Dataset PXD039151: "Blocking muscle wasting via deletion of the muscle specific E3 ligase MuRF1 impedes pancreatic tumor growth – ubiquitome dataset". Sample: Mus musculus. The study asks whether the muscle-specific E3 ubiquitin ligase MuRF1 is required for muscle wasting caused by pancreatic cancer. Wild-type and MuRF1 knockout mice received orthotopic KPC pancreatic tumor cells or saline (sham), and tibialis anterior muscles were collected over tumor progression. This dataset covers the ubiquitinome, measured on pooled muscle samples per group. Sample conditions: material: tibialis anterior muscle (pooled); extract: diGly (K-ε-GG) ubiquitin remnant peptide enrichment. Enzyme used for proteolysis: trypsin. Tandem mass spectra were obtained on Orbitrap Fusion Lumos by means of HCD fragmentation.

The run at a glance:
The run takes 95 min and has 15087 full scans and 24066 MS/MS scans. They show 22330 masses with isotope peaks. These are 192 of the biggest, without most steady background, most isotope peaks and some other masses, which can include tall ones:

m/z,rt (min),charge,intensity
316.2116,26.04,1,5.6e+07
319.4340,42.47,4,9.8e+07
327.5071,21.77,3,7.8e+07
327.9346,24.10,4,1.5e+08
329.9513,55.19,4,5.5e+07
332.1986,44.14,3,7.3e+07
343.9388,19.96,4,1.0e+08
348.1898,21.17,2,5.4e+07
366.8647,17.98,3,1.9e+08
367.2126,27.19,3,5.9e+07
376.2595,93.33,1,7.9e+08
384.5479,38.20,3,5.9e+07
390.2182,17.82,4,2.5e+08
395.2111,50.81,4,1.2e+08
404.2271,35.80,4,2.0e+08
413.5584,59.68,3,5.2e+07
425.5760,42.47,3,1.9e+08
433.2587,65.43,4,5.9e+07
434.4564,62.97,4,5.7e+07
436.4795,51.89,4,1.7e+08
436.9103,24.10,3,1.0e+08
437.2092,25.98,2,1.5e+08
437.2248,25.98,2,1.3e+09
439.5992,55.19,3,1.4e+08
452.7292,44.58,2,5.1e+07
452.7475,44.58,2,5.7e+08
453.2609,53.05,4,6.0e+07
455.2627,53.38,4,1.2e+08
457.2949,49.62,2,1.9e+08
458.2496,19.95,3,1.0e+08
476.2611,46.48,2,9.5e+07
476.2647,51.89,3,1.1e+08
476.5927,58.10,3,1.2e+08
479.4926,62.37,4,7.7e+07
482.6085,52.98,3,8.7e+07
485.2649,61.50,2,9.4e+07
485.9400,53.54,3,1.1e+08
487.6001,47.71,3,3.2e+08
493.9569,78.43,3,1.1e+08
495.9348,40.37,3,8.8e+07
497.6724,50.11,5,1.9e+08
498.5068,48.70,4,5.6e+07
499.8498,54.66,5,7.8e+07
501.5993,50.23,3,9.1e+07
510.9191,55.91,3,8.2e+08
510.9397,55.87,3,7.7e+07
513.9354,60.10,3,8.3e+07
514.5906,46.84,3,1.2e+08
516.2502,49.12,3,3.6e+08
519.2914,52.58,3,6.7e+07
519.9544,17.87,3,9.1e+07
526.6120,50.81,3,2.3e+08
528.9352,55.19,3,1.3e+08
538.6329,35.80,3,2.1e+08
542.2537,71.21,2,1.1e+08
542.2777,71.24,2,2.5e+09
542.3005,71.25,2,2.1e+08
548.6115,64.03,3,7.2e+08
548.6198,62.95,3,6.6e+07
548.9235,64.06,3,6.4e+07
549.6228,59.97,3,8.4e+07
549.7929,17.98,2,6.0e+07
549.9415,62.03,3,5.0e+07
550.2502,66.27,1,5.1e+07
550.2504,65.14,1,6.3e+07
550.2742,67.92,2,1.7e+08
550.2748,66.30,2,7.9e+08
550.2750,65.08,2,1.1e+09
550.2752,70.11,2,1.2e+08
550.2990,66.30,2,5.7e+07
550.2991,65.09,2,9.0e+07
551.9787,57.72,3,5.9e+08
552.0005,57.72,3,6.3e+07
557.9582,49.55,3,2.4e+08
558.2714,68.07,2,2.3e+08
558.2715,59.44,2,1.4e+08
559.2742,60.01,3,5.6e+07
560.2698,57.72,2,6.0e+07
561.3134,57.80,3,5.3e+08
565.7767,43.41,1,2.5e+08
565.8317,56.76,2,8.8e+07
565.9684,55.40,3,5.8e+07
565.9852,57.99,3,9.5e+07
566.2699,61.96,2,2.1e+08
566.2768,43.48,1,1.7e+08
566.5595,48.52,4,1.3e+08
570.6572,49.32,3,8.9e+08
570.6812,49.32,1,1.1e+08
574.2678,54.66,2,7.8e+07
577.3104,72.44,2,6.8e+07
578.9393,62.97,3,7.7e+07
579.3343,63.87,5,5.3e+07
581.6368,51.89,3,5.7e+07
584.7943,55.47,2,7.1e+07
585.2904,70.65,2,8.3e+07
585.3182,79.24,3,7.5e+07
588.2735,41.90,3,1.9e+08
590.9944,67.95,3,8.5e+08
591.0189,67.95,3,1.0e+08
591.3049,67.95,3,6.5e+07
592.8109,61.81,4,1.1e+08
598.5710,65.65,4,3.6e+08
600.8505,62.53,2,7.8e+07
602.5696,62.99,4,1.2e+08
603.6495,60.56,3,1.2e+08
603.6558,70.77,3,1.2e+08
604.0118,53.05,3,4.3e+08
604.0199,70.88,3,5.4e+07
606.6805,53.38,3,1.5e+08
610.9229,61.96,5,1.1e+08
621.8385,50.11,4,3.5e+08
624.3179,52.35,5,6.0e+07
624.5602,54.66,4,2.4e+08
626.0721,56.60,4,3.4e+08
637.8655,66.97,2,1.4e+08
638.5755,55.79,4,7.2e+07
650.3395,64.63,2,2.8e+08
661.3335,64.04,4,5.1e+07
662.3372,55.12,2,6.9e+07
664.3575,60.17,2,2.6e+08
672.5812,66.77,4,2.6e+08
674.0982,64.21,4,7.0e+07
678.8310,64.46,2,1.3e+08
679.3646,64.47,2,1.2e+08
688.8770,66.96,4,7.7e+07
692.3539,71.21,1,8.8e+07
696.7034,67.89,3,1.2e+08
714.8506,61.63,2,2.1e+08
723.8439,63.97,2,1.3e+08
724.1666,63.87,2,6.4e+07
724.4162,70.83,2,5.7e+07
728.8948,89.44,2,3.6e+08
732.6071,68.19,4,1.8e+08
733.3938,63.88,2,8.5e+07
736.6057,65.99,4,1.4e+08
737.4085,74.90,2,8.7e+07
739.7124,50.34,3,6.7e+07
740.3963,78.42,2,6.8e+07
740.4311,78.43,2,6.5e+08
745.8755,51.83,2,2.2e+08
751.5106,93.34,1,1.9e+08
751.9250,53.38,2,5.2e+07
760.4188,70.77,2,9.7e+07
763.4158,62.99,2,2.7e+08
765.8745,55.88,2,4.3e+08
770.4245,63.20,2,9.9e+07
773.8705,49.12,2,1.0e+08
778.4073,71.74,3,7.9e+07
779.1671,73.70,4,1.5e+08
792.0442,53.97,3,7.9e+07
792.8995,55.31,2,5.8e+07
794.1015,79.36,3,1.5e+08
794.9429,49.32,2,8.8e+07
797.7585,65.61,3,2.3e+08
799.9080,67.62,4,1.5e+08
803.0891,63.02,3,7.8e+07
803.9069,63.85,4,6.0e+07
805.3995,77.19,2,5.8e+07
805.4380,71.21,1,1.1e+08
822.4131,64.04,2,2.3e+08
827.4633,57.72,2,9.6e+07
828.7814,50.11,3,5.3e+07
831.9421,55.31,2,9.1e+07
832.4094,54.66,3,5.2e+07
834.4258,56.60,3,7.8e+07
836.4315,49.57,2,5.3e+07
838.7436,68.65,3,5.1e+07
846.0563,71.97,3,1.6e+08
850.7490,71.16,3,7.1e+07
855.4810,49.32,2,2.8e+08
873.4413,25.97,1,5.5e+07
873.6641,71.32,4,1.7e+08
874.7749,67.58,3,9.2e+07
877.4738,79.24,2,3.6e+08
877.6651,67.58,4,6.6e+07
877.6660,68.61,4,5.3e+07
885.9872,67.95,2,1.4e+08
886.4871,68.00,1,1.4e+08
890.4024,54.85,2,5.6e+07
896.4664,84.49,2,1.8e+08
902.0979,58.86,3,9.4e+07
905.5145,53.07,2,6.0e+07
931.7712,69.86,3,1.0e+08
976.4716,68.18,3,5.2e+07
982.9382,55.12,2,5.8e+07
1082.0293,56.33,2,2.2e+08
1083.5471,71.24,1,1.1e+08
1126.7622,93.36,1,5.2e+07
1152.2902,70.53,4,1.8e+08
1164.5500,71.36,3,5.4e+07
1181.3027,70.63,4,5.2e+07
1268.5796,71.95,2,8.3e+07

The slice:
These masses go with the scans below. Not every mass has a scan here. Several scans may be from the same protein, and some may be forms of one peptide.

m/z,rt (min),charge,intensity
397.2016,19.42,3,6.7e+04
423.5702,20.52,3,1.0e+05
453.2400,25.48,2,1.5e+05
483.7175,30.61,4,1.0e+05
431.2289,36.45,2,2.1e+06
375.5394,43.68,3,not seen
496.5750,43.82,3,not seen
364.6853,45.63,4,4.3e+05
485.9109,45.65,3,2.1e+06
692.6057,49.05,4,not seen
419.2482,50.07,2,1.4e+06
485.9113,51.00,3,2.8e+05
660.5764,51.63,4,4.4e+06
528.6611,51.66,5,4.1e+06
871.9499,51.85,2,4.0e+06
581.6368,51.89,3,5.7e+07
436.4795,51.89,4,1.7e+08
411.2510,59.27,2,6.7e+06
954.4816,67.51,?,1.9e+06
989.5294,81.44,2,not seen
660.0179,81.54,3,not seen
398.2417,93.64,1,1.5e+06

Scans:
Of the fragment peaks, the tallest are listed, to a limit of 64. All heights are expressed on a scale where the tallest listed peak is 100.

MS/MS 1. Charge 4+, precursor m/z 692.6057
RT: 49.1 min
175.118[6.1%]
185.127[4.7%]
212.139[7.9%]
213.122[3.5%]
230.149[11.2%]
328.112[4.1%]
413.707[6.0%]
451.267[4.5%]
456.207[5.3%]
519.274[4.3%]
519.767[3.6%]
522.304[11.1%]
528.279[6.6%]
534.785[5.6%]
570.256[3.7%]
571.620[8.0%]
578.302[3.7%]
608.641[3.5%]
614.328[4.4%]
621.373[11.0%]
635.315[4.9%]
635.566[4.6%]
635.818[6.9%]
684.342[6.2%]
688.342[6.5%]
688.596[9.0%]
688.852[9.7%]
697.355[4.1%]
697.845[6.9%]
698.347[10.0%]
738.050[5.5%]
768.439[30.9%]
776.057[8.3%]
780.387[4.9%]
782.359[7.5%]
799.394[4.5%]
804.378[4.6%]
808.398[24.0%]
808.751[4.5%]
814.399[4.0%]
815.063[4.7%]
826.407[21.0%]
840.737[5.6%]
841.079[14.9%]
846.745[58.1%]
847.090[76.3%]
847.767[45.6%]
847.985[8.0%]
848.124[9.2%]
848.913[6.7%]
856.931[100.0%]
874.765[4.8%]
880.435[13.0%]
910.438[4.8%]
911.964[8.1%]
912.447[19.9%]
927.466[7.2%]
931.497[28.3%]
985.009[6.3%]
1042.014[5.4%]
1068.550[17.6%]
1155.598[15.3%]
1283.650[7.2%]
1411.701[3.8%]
Annotation: y1 +R at 175.118; y3 +LY at 451.267; y4 +A at 522.304; y5 +V at 621.373; y6 +F at 768.439; y7 +Y at 931.497; y8 +H at 1068.550; y8²⁺ at 534.785; y9 +S at 1155.598; y9²⁺ at 578.302; y10 +Q at 1283.650; y11 +Q at 1411.701; y13²⁺ +GF at 808.398; y14²⁺ +P at 856.931; y14³⁺ at 571.620; y16²⁺ +KQ at 985.009; y17²⁺ +N at 1042.014; y19³⁺ +DK at 776.057; y20³⁺ +D at 814.399; y21³⁺ +P at 846.745; y21⁴⁺ at 635.315; y22³⁺ +T at 880.435; b2 +KT at 230.149; b7 at 799.394; b9²⁺ +KQ at 528.279; y11-H2O²⁺ at 697.355; y11-NH3²⁺ at 697.845; y15-H2O²⁺ at 911.964; y15-NH3²⁺ at 912.447; b2-H2O at 212.139; b2-NH3 at 213.122; b7-NH3 at 782.359; b9-H2O²⁺ at 519.274; b9-NH3²⁺ at 519.767; b16-NH3²⁺ at 910.438; parent-NH3⁴⁺ at 688.342; int AL at 185.127; int PDD at 328.112; int PDDK at 456.207; int PDDKNK at 698.347; y21⁴⁺+i at 635.566; y21⁴⁺+2i at 635.818; parent-NH3⁴⁺+i at 688.596; parent-NH3⁴⁺+2i at 688.852
Interpretation: KTPDDKNKQPGFQQSHYFVALYR
Reliability: 0.99
From: SH3 and cysteine-rich domain-containing protein 3 (Stac3, Q8BZ71)

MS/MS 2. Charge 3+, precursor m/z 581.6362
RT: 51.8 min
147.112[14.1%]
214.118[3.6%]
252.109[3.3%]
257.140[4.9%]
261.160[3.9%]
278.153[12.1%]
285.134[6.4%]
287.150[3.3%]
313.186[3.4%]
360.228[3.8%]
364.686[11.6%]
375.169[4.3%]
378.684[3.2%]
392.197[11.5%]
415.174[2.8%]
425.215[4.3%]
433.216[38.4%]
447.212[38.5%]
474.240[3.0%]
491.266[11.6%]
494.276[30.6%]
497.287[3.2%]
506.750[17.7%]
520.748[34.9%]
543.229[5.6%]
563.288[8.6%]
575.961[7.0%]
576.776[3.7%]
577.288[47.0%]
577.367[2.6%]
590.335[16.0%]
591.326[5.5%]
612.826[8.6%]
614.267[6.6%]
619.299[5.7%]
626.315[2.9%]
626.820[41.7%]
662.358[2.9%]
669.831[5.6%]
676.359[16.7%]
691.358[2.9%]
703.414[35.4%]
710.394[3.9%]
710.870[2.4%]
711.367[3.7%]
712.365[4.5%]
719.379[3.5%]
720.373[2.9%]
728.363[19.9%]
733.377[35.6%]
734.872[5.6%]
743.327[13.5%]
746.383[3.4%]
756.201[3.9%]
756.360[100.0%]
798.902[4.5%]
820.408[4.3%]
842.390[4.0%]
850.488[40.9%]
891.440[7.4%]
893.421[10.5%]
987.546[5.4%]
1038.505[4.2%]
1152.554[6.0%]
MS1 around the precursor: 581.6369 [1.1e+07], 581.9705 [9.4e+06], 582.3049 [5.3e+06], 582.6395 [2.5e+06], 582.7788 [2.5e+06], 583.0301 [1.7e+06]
Annotation: y1 +K at 147.112; y2 +M at 278.153; y3 +N at 392.197; y4 +V at 491.266; y5 +V at 590.335; y6 +L at 703.414; y7 +F at 850.488; y8 +H at 987.546; y8²⁺ at 494.276; y11²⁺ +EWH at 720.373; b3 +FRE at 433.216; b4 +W at 619.299; b5 +H at 756.360; b5²⁺ at 378.684; b6 +H at 893.421; b6²⁺ at 447.212; b7²⁺ +F at 520.748; b8²⁺ +L at 577.288; b9²⁺ +V at 626.820; b10²⁺ +V at 676.359; b11²⁺ +N at 733.377; b12²⁺ +M at 798.902; y3-NH3 at 375.169; y4-NH3 at 474.240; y11-H2O²⁺ at 711.367; b2-NH3 at 287.150; a5 at 728.363; parent-NH3³⁺ at 575.961; int VN at 214.118; int HF-CO at 257.140; int FL at 261.160; int HF at 285.134; int VVN at 313.186; int FLV at 360.228; int HFLV at 497.287
Interpretation: FREWHHFLVVNMK
Reliability: 0.99
From: Phosphatidylethanolamine-binding protein 1 (Pebp1, P70296)
Probably co-isolated: NHYQAEVFSVNFAESEEAKK (4+), giving b2 at 252.109; b3 at 415.174; b4 at 543.229; b5 at 614.267; y7 at 820.408; y8 at 891.440; y9 at 1038.505; y10 at 1152.554

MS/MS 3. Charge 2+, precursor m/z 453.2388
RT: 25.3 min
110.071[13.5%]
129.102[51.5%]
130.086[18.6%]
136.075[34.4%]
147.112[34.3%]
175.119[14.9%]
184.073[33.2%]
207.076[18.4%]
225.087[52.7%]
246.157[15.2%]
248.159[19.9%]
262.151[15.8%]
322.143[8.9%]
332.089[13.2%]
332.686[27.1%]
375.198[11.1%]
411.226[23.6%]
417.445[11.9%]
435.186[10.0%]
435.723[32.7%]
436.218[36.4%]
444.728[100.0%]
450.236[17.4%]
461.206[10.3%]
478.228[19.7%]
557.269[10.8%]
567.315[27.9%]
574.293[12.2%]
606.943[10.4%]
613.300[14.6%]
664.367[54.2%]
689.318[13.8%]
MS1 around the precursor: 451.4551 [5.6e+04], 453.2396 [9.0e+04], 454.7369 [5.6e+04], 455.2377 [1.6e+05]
Annotation: no ion series assigned
Interpretation: no reliable match

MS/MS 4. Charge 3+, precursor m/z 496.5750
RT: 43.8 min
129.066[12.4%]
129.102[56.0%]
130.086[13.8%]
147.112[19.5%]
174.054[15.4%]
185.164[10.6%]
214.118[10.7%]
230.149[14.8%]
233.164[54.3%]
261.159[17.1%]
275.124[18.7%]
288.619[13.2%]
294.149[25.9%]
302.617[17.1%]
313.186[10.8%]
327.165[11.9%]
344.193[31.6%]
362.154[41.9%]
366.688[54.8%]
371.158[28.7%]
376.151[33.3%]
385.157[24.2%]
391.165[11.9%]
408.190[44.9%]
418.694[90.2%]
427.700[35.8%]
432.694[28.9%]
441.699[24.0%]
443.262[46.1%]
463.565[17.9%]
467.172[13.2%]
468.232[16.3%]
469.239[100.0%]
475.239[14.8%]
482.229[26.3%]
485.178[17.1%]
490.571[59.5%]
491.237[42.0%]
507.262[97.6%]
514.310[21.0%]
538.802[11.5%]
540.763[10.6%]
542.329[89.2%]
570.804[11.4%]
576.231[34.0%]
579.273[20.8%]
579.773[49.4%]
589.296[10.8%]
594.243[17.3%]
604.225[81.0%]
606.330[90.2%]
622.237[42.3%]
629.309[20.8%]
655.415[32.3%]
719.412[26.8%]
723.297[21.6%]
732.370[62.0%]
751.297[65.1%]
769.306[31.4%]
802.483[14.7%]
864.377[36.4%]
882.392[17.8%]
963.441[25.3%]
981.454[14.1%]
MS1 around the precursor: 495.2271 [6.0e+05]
Annotation: y1 +K at 147.112; y2 +M[Oxidation] at 294.149; y3 +N at 408.190; y4 +V at 507.262; y5 +V at 606.330; y6 +L at 719.412; y9²⁺ +HHF at 570.804; b3 +EW[Dioxidation]H at 485.178; b4 +H at 622.237; b5 +F at 769.306; b5²⁺ at 385.157; b6 +L at 882.392; b6²⁺ at 441.699; b7 +V at 981.454; b7²⁺ at 491.237; b8²⁺ +V at 540.763; y1-H2O at 129.102; y1-NH3 at 130.086; y2-CH4SO at 230.149; y3-CH4SO at 344.193; y3-NH3 at 391.165; y4-CH4SO at 443.262; y5-CH4SO at 542.329; y5-NH3 at 589.296; y6-CH4SO at 655.415; y7-CH4SO at 802.483; y9-CH4SO²⁺ at 538.802; b3-H2O at 467.172; b4-H2O at 604.225; b4-H2O²⁺ at 302.617; b5-H2O at 751.297; b5-H2O²⁺ at 376.151; b6-H2O at 864.377; b6-H2O²⁺ at 432.694; b7-H2O at 963.441; b7-H2O²⁺ at 482.229; a4 at 594.243; parent-CH4SO³⁺ at 475.239; parent-H2O³⁺ at 490.571; int VN at 214.118; int FL-CO at 233.164; int FL at 261.159; int HH at 275.124; int VVN at 313.186
Interpretation: EW[Dioxidation]HHFLVVNM[Oxidation]K
Reliability: 0.90
From: Phosphatidylethanolamine-binding protein 1 (Pebp1, P70296) (or a close relative)

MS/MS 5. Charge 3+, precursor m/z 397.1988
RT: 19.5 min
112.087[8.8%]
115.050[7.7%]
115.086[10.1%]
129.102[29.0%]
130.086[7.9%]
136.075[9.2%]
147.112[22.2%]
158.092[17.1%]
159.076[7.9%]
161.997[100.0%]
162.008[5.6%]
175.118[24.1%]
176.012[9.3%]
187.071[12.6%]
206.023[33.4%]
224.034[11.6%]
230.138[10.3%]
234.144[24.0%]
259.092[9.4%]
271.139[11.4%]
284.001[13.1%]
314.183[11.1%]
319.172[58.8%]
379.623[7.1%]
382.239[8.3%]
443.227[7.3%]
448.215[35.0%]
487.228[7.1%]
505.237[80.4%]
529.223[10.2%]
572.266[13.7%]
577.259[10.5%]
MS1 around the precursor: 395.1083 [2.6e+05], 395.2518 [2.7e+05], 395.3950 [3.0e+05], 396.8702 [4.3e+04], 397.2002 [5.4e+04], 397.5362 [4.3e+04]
Annotation: y1 +R at 175.118; y3 +GS at 319.172; y4 +E at 448.215; y5 +G at 505.237; b2 +AK[GG] at 314.183; b3 +E at 443.227; b4 +E at 572.266; y1-NH3 at 158.092; y5-H2O at 487.228; int GE-CO at 159.076; int GE at 187.071; int EE at 259.092; immonium R-NH3 at 112.087
Interpretation: AK[GG]EELGEGSR
Reliability: 0.99
From: Trimeric intracellular cation channel type A (Tmem38a, Q3TMP8)

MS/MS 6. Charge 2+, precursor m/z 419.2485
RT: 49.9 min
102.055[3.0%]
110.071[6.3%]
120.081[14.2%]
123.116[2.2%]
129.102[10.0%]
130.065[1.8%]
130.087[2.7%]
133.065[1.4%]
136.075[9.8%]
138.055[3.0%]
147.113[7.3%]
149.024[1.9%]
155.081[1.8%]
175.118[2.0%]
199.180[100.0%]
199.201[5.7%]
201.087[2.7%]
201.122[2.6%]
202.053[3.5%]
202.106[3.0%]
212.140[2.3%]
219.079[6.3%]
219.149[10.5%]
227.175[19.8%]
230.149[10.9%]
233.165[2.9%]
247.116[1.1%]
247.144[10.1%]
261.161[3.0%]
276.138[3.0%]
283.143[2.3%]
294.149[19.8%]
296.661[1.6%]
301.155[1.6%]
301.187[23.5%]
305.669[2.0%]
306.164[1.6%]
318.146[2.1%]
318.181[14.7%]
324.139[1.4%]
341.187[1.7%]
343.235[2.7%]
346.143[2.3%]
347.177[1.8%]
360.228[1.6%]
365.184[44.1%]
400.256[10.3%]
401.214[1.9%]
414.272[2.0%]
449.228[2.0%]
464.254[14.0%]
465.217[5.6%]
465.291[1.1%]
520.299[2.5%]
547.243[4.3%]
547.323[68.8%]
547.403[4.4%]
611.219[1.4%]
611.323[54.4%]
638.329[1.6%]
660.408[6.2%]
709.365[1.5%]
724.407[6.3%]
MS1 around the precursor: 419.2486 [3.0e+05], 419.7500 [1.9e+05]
Annotation: y1 +K at 147.113; y2 +M[Oxidation] at 294.149; y3 +A at 365.184; y4 +V at 464.254; y5 +F at 611.323; y5²⁺ at 306.164; y6 +I at 724.407; b2 +LI at 227.175; y1-H2O at 129.102; y1-NH3 at 130.087; y2-CH4SO at 230.149; y2-H2O at 276.138; y3-CH4SO at 301.187; y3-H2O at 347.177; y4-CH4SO at 400.256; y5-CH4SO at 547.323; y6-CH4SO at 660.408; a2 at 199.180; int AM[Oxidation] at 219.079; int FV-CO at 219.149; int IF-CO at 233.165; int FV at 247.144; int IF at 261.161; int VAM[Oxidation] at 318.146; int FVA at 318.181; int IFV at 360.228; int FVAM[Oxidation] at 465.217; immonium F at 120.081
Interpretation: LIFVAM[Oxidation]K
Reliability: 0.99
From: Trimeric intracellular cation channel type A (Tmem38a, Q3TMP8)

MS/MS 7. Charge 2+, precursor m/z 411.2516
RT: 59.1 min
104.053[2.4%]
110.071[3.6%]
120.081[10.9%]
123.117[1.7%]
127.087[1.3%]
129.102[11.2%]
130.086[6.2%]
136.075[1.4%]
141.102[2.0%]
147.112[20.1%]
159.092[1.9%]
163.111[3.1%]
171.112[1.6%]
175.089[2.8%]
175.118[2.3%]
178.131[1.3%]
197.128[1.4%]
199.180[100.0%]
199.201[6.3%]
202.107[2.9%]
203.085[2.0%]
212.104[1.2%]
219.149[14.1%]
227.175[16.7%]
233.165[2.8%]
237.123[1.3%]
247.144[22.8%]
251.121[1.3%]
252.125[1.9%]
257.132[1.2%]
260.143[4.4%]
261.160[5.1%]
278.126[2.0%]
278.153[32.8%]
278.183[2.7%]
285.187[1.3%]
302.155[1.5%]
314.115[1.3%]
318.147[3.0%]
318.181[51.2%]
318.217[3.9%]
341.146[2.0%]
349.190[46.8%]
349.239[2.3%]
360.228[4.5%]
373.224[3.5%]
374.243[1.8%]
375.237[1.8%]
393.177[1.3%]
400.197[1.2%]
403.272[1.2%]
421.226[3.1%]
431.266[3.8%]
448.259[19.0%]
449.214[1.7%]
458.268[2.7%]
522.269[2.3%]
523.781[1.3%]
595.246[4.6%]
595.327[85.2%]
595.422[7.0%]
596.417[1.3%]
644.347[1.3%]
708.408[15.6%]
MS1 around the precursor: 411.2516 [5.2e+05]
Compared with scan 6, the neutral mass is about 15.99 Da lighter. Recurring here: scan 6's b2 and y1. Moved by the same mass: scan 6's y2 to 278.153, y3 to 349.190, y4 to 448.259, y5 to 595.327, y6 to 708.408.
Annotation: y1 +K at 147.112; y2 +M at 278.153; y3 +A at 349.190; y4 +V at 448.259; y5 +F at 595.327; y6 +I at 708.408; b2 +LI at 227.175; b3 +F at 374.243; y1-H2O at 129.102; y1-NH3 at 130.086; y2-H2O at 260.143; a2 at 199.180; int VA at 171.112; int AM-CO at 175.089; int AM at 203.085; int FV-CO at 219.149; int IF-CO at 233.165; int FV at 247.144; int IF at 261.160; int VAM at 302.155; int FVA at 318.181; int IFV at 360.228; int IFVA at 431.266; immonium M at 104.053; immonium F at 120.081
Interpretation: LIFVAMK
Reliability: 0.99
From: Trimeric intracellular cation channel type A (Tmem38a, Q3TMP8)

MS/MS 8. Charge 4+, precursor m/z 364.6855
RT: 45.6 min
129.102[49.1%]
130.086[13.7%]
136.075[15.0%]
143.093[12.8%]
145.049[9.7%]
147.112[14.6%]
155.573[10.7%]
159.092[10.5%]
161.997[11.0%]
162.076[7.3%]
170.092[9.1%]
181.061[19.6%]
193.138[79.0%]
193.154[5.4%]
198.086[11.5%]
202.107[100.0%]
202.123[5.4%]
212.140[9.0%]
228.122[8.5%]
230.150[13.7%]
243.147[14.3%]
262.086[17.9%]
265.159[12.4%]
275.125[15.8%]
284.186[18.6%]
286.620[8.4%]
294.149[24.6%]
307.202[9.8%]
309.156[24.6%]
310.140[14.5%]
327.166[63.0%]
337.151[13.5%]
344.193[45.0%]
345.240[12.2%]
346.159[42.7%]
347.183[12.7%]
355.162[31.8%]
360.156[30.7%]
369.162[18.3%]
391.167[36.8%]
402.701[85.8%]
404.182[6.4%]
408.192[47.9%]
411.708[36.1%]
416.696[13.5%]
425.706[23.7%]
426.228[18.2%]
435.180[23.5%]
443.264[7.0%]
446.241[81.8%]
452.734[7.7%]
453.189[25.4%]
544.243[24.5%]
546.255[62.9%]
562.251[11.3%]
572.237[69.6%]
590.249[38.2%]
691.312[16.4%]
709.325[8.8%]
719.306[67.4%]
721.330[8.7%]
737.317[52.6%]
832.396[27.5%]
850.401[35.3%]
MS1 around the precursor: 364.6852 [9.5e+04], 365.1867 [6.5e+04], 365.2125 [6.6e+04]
Against scan 4, this peptide measures about 31.99 Da lighter. Recurring here: scan 4's y1, y2 and y3. Moved by the same mass, divided by the ion's charge: that scan's b3 to 453.189, b4 to 590.249, b5 to 737.317, b5²⁺ to 369.162, b6 to 850.401.
Annotation: y1 +K at 147.112; y2 +M[Oxidation] at 294.149; y3 +N at 408.192; b3 +EWH at 453.189; b4 +H at 590.249; b5 +F at 737.317; b5²⁺ at 369.162; b6 +L at 850.401; b6²⁺ at 425.706; y1-H2O at 129.102; y1-NH3 at 130.086; y2-CH4SO at 230.150; y3-CH4SO at 344.193; y3-NH3 at 391.167; y4-CH4SO at 443.264; b3-H2O at 435.180; b4-H2O at 572.237; b4-H2O²⁺ at 286.620; b5-H2O at 719.306; b5-H2O²⁺ at 360.156; b6-H2O at 832.396; b6-H2O²⁺ at 416.696; a4 at 562.251; a5 at 709.325; immonium W at 159.092
Interpretation: EWHHFLVVNM[Oxidation]K
Reliability: 0.99
From: Phosphatidylethanolamine-binding protein 1 (Pebp1, P70296) (or a close relative)

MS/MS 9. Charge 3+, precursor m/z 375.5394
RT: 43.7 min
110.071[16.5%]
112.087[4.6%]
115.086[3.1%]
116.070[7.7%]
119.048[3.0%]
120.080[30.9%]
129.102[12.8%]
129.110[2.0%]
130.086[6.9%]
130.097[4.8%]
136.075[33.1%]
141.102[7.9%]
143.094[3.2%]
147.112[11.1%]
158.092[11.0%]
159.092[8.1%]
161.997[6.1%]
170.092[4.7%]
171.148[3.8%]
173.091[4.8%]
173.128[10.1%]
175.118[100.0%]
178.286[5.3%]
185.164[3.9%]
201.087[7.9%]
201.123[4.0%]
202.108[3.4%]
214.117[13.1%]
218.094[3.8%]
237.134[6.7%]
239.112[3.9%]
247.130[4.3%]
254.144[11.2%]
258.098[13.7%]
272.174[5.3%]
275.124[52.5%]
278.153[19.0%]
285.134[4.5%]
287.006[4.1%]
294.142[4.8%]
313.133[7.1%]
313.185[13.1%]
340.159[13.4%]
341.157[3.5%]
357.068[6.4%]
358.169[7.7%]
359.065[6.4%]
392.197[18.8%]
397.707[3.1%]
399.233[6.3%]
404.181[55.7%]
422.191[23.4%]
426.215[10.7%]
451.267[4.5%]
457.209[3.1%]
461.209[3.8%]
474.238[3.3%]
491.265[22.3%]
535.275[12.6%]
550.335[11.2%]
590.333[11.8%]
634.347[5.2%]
Compared with scan 2, the neutral mass is about 618.29 Da lighter. Shared peaks include scan 2's y1, y2, y3, y4 and y5. Moved by the same mass: that scan's b6 to 275.124 (b2 here).
Annotation: y1 +K at 147.112; y2 +M at 278.153; y3 +N at 392.197; y4 +V at 491.265; y5 +V at 590.333; b2 +HH at 275.124; b3 +F at 422.191; b4 +L at 535.275; b5 +V at 634.347; y1-H2O at 129.102; y1-NH3 at 130.086; y4-NH3 at 474.238; b3-H2O at 404.181; a2 at 247.130; int VN at 214.117; int HF at 285.134; int VVN at 313.185; immonium H at 110.071; immonium F at 120.080
Interpretation: HHFLVVNMK
Reliability: 0.99
From: Phosphatidylethanolamine-binding protein 1 (Pebp1, P70296) (or a close relative)

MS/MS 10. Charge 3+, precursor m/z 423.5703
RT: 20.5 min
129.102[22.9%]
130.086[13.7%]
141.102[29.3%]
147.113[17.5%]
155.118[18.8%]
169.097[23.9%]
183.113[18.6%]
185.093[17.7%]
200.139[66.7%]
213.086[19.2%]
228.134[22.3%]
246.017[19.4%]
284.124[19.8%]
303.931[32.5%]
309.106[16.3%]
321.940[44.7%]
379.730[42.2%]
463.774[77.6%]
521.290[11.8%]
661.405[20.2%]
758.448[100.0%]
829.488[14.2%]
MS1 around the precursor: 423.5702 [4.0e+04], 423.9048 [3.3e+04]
Annotation: y1 +K at 147.113; y6 at 758.448; y6²⁺ at 379.730; y7 +A at 829.488; y8²⁺ +P at 463.774; y9²⁺ +D at 521.290; b2 +NL at 228.134; y1-H2O at 129.102; y1-NH3 at 130.086; a2 at 200.139; int PA-CO at 141.102; int PA at 169.097; int PS at 185.093; int DP at 213.086; int DPA at 284.124
Interpretation: NLDPAPSK[GG]GKK
Reliability: 0.65
Other contenders: NLDPAPSKGK[GG]K (confidence 0.35)
From: Solute carrier family 37 (glucose-6-phosphate transporter), member 4 (Slc37a4, A0A1L1SUI3)

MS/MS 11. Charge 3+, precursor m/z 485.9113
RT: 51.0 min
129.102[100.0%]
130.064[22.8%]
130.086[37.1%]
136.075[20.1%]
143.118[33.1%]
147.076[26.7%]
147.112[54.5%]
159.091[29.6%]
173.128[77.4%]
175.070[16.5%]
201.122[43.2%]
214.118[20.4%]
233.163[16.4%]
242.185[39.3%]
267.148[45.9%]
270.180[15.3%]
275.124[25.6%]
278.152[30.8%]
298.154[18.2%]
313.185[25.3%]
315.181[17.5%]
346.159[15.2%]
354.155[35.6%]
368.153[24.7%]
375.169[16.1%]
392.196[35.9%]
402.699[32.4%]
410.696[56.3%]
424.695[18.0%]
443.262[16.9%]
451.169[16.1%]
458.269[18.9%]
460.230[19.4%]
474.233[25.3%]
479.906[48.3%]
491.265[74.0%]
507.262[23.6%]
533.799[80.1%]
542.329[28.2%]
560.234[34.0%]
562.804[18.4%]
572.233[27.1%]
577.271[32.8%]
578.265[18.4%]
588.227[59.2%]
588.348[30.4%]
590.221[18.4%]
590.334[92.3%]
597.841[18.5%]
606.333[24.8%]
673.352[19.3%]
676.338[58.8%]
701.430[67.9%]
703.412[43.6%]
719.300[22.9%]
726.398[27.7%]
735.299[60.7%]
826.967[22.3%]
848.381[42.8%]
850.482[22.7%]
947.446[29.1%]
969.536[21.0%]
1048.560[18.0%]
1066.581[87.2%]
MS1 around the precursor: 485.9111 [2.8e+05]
Against scan 2, the neutral mass is about 287.17 Da lighter. The peaks in common include that scan's y1, y2, y3, y4, y5, y6 and y7.
Annotation: y1 +K at 147.112; y2 +M at 278.152; y3 +N at 392.196; y4 +V at 491.265; y5 +V at 590.334; y6 +L at 703.412; y7 +F at 850.482; y9²⁺ +HH at 562.804; y1-H2O at 129.102; y1-NH3 at 130.086; y3-NH3 at 375.169; y4-NH3 at 474.233; b3-H2O at 451.169; b4-H2O at 588.227; b5-H2O at 735.299; b5-H2O²⁺ at 368.153; b6-H2O at 848.381; b6-H2O²⁺ at 424.695; b7-H2O at 947.446; parent-H2O³⁺ at 479.906; int VVN at 313.185; immonium W at 159.091
Interpretation: EW[Oxidation]HHFLVVNMK
Reliability: 0.70
From: Phosphatidylethanolamine-binding protein 1 (Pebp1, P70296) (or a close relative), if the peptide is right

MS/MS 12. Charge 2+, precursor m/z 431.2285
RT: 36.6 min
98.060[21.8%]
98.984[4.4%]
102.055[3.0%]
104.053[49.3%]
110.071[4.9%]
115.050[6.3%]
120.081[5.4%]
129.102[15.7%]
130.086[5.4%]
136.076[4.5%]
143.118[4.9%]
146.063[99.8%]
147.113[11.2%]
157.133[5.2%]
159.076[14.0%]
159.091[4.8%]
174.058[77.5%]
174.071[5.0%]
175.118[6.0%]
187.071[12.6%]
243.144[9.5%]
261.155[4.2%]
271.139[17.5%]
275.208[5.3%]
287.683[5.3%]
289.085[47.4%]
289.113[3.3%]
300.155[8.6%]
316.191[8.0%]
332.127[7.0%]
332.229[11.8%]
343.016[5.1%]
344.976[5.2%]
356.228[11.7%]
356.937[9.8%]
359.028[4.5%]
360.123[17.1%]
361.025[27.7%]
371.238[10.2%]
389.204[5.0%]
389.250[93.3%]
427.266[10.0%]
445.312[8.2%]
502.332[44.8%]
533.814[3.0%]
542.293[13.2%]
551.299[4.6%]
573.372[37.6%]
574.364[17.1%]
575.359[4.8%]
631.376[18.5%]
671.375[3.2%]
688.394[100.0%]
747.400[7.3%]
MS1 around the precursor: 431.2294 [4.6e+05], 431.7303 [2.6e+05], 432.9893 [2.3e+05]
Annotation: y1 +R at 175.118; y3 +LT at 389.250; y4 +L at 502.332; y6 +EG at 688.394; b1 +[Acetyl]-M at 174.058; b3 +EG at 360.123; y3-H2O at 371.238; y6-NH3 at 671.375; a1 at 146.063; a3 at 332.127; int EG-CO at 159.076; int EG at 187.071; int EGL at 300.155; immonium E at 102.055; immonium M at 104.053
Interpretation: [Acetyl]-MEGLLTR
Reliability: 0.70
Other contenders: [Acetyl]-MGELLTR (confidence 0.05)
From: Probable proline--tRNA ligase, mitochondrial (Pars2, Q8CFI5), if the peptide is right

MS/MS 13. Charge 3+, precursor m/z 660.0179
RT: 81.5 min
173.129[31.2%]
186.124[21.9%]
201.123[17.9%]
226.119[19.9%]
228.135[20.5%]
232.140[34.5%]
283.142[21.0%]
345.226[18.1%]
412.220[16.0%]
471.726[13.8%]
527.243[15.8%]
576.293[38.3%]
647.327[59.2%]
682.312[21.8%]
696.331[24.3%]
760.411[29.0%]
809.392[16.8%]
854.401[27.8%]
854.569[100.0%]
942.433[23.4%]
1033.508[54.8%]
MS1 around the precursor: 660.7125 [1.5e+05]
Annotation: y2 +GR at 232.140; y3 +L at 345.226; y5 +C[Carbamidomethyl]A at 576.293; y6 +A at 647.327; y7 +L at 760.411; y10 +GSE at 1033.508; b2 +SI at 201.123; a2 at 173.129; int IGG at 228.135
Interpretation: SITVIGGGFLGSELAC[Carbamidomethyl]ALGR
Reliability: 0.90
From: Apoptosis-inducing factor 1, mitochondrial (Aifm1, Q9Z0X1)

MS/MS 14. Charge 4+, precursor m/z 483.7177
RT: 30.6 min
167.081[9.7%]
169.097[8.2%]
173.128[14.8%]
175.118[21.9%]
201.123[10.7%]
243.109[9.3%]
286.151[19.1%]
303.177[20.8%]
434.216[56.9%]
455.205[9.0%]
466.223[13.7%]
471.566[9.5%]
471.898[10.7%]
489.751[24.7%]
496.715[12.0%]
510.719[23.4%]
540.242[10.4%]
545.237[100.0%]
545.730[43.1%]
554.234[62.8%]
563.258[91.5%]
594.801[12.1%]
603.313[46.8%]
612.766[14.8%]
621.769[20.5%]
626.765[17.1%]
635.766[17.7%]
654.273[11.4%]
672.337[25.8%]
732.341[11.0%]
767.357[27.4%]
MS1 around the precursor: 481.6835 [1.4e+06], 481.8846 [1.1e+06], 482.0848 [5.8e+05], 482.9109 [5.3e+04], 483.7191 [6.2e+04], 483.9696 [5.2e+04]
Annotation: y1 +R at 175.118; y2 +Q at 303.177; y3 +M at 434.216; y4 +E at 563.258; b6 at 732.341; b8²⁺ +C[Carbamidomethyl]Q at 510.719; b9²⁺ +S at 554.234; b10²⁺ +Y at 635.766; y2-NH3 at 286.151; b10-H2O²⁺ at 626.765
Interpretation: TNIHEHC[Carbamidomethyl]QSYVEMQR
Reliability: 0.99
From: SH3 and cysteine-rich domain-containing protein 3 (Stac3, Q8BZ71)

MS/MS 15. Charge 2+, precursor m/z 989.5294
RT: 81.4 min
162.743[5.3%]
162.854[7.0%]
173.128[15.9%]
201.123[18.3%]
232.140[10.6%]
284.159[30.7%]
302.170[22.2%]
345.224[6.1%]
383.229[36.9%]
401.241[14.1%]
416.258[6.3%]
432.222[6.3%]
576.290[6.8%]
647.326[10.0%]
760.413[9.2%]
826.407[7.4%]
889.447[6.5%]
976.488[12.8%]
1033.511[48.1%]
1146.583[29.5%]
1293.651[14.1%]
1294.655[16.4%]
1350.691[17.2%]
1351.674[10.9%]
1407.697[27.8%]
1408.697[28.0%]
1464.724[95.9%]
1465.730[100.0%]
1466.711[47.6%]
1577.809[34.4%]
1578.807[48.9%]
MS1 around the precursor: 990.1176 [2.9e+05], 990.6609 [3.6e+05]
The same neutral mass as scan 13, at another charge and at about the same time. The peaks in common include scan 13's b2, y2, y3, y5, y6, y7 and y10.
Annotation: y2 +GR at 232.140; y3 +L at 345.224; y4 +A at 416.258; y5 +C[Carbamidomethyl] at 576.290; y6 +A at 647.326; y7 +L at 760.413; y8 +E at 889.447; y9 +S at 976.488; y10 +G at 1033.511; y11 +L at 1146.583; y12 +F at 1293.651; y13 +G at 1350.691; y14 +G at 1407.697; y15 +G at 1464.724; y16 +I at 1577.809; b2 +SI at 201.123; b3 +T at 302.170; b4 +V at 401.241; b3-H2O at 284.159; b4-H2O at 383.229; a2 at 173.128; y12+i at 1294.655; y14+i at 1408.697; y15+i at 1465.730; y16+i at 1578.807
Interpretation: SITVIGGGFLGSELAC[Carbamidomethyl]ALGR
Reliability: 0.99
From: Apoptosis-inducing factor 1, mitochondrial (Aifm1, Q9Z0X1)

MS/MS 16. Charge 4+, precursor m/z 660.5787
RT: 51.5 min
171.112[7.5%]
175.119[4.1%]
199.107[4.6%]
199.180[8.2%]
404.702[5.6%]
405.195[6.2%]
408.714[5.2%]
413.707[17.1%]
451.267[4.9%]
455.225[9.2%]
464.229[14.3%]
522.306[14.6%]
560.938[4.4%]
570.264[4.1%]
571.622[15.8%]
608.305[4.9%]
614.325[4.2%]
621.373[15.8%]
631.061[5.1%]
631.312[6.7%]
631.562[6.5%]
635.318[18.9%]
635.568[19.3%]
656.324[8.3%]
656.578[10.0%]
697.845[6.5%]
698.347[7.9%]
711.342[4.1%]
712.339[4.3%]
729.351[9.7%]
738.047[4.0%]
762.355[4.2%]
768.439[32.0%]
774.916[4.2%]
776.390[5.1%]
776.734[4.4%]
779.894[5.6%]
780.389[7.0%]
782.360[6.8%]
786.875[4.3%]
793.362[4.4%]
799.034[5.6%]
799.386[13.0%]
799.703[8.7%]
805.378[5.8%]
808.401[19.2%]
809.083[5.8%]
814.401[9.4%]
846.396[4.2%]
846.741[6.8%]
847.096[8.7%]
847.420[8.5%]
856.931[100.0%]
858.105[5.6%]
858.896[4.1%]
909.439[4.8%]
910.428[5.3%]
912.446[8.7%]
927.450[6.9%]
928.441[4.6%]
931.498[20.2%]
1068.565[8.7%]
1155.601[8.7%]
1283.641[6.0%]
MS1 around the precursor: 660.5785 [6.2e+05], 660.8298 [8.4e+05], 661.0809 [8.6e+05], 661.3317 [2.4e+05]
Against scan 1, this peptide measures about 128.11 Da lighter. The peaks in common include that scan's y9, y10, y13²⁺, y14²⁺, y14³⁺, y20³⁺, y21³⁺ and y21⁴⁺. Shifted by that mass, divided by the ion's charge: scan 1's b9²⁺ to 464.229 (b8²⁺ here).
Annotation: y1 +R at 175.119; y3 +LY at 451.267; y4 +A at 522.306; y5 +V at 621.373; y6 +F at 768.439; y7 +Y at 931.498; y8 +H at 1068.565; y9 +S at 1155.601; y10 +Q at 1283.641; y12²⁺ +FQ at 779.894; y13²⁺ +G at 808.401; y14²⁺ +P at 856.931; y14³⁺ at 571.622; y20³⁺ at 814.401; y21³⁺ +P at 846.741; y21⁴⁺ at 635.318; b2 +TP at 199.107; b7 at 799.386; b8 +Q at 927.450; b8²⁺ at 464.229; b15³⁺ at 570.264; y11-NH3²⁺ at 697.845; y15-NH3²⁺ at 912.446; b7-NH3 at 782.360; b8-H2O at 909.439; b8-NH3 at 910.428; b8-H2O²⁺ at 455.225; b15-NH3²⁺ at 846.396; a2 at 171.112; parent-NH3⁴⁺ at 656.324; int PDDKNK at 698.347; y21⁴⁺+i at 635.568; parent-NH3⁴⁺+i at 656.578; y12²⁺+i at 780.389
Interpretation: TPDDKNKQPGFQQSHYFVALYR
Reliability: 0.99
From: SH3 and cysteine-rich domain-containing protein 3 (Stac3, Q8BZ71)

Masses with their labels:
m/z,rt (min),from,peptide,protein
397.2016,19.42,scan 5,AK[GG]EELGEGSR,Tmem38a
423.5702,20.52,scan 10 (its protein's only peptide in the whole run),NLDPAPSK[GG]GKK (site uncertain),Slc37a4 (rests on one peptide)
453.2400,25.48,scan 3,no label,-
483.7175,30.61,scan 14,TNIHEHC[Carbamidomethyl]QSYVEMQR,Stac3
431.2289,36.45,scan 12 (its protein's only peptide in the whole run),[Acetyl]-MEGLLTR (uncertain),"Pars2, if the peptide is right (rests on one peptide)"
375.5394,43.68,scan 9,HHFLVVNMK,Pebp1 (or a close relative)
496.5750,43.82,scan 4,EW[Dioxidation]HHFLVVNM[Oxidation]K,Pebp1 (or a close relative)
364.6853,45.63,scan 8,EWHHFLVVNM[Oxidation]K,Pebp1 (or a close relative)
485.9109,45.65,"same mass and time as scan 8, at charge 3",EWHHFLVVNM[Oxidation]K,Pebp1 (or a close relative)
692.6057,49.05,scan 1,KTPDDKNKQPGFQQSHYFVALYR,Stac3
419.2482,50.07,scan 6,LIFVAM[Oxidation]K,Tmem38a
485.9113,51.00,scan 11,EW[Oxidation]HHFLVVNMK (uncertain),"Pebp1 (or a close relative), if the peptide is right"
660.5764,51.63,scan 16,TPDDKNKQPGFQQSHYFVALYR,Stac3
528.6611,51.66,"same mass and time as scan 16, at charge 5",TPDDKNKQPGFQQSHYFVALYR,Stac3
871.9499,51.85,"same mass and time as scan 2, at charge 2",FREWHHFLVVNMK,Pebp1
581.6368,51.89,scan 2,FREWHHFLVVNMK,Pebp1
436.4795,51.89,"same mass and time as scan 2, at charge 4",FREWHHFLVVNMK,Pebp1
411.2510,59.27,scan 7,LIFVAMK,Tmem38a
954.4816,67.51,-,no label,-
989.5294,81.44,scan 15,SITVIGGGFLGSELAC[Carbamidomethyl]ALGR,Aifm1
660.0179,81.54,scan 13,SITVIGGGFLGSELAC[Carbamidomethyl]ALGR,Aifm1
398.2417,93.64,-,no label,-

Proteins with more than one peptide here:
- Scans 1, 14 and 16: 3 peptides of SH3 and cysteine-rich domain-containing protein 3 (Stac3, Q8BZ71). These scans cover residues 124-138 and 231-253 of its 360 residues.
- Scans 2, 4, 8 and 9: 3 peptides of Phosphatidylethanolamine-binding protein 1 (Pebp1, P70296). These scans cover residues 81-93 of its 187 residues. 2 of the peptides could also come from a close relative. Scan 11 may belong here too.
- Scans 5, 6 and 7: 2 peptides of Trimeric intracellular cation channel type A (Tmem38a, Q3TMP8). These scans cover residues 116-122 and 281-290 of its 298 residues.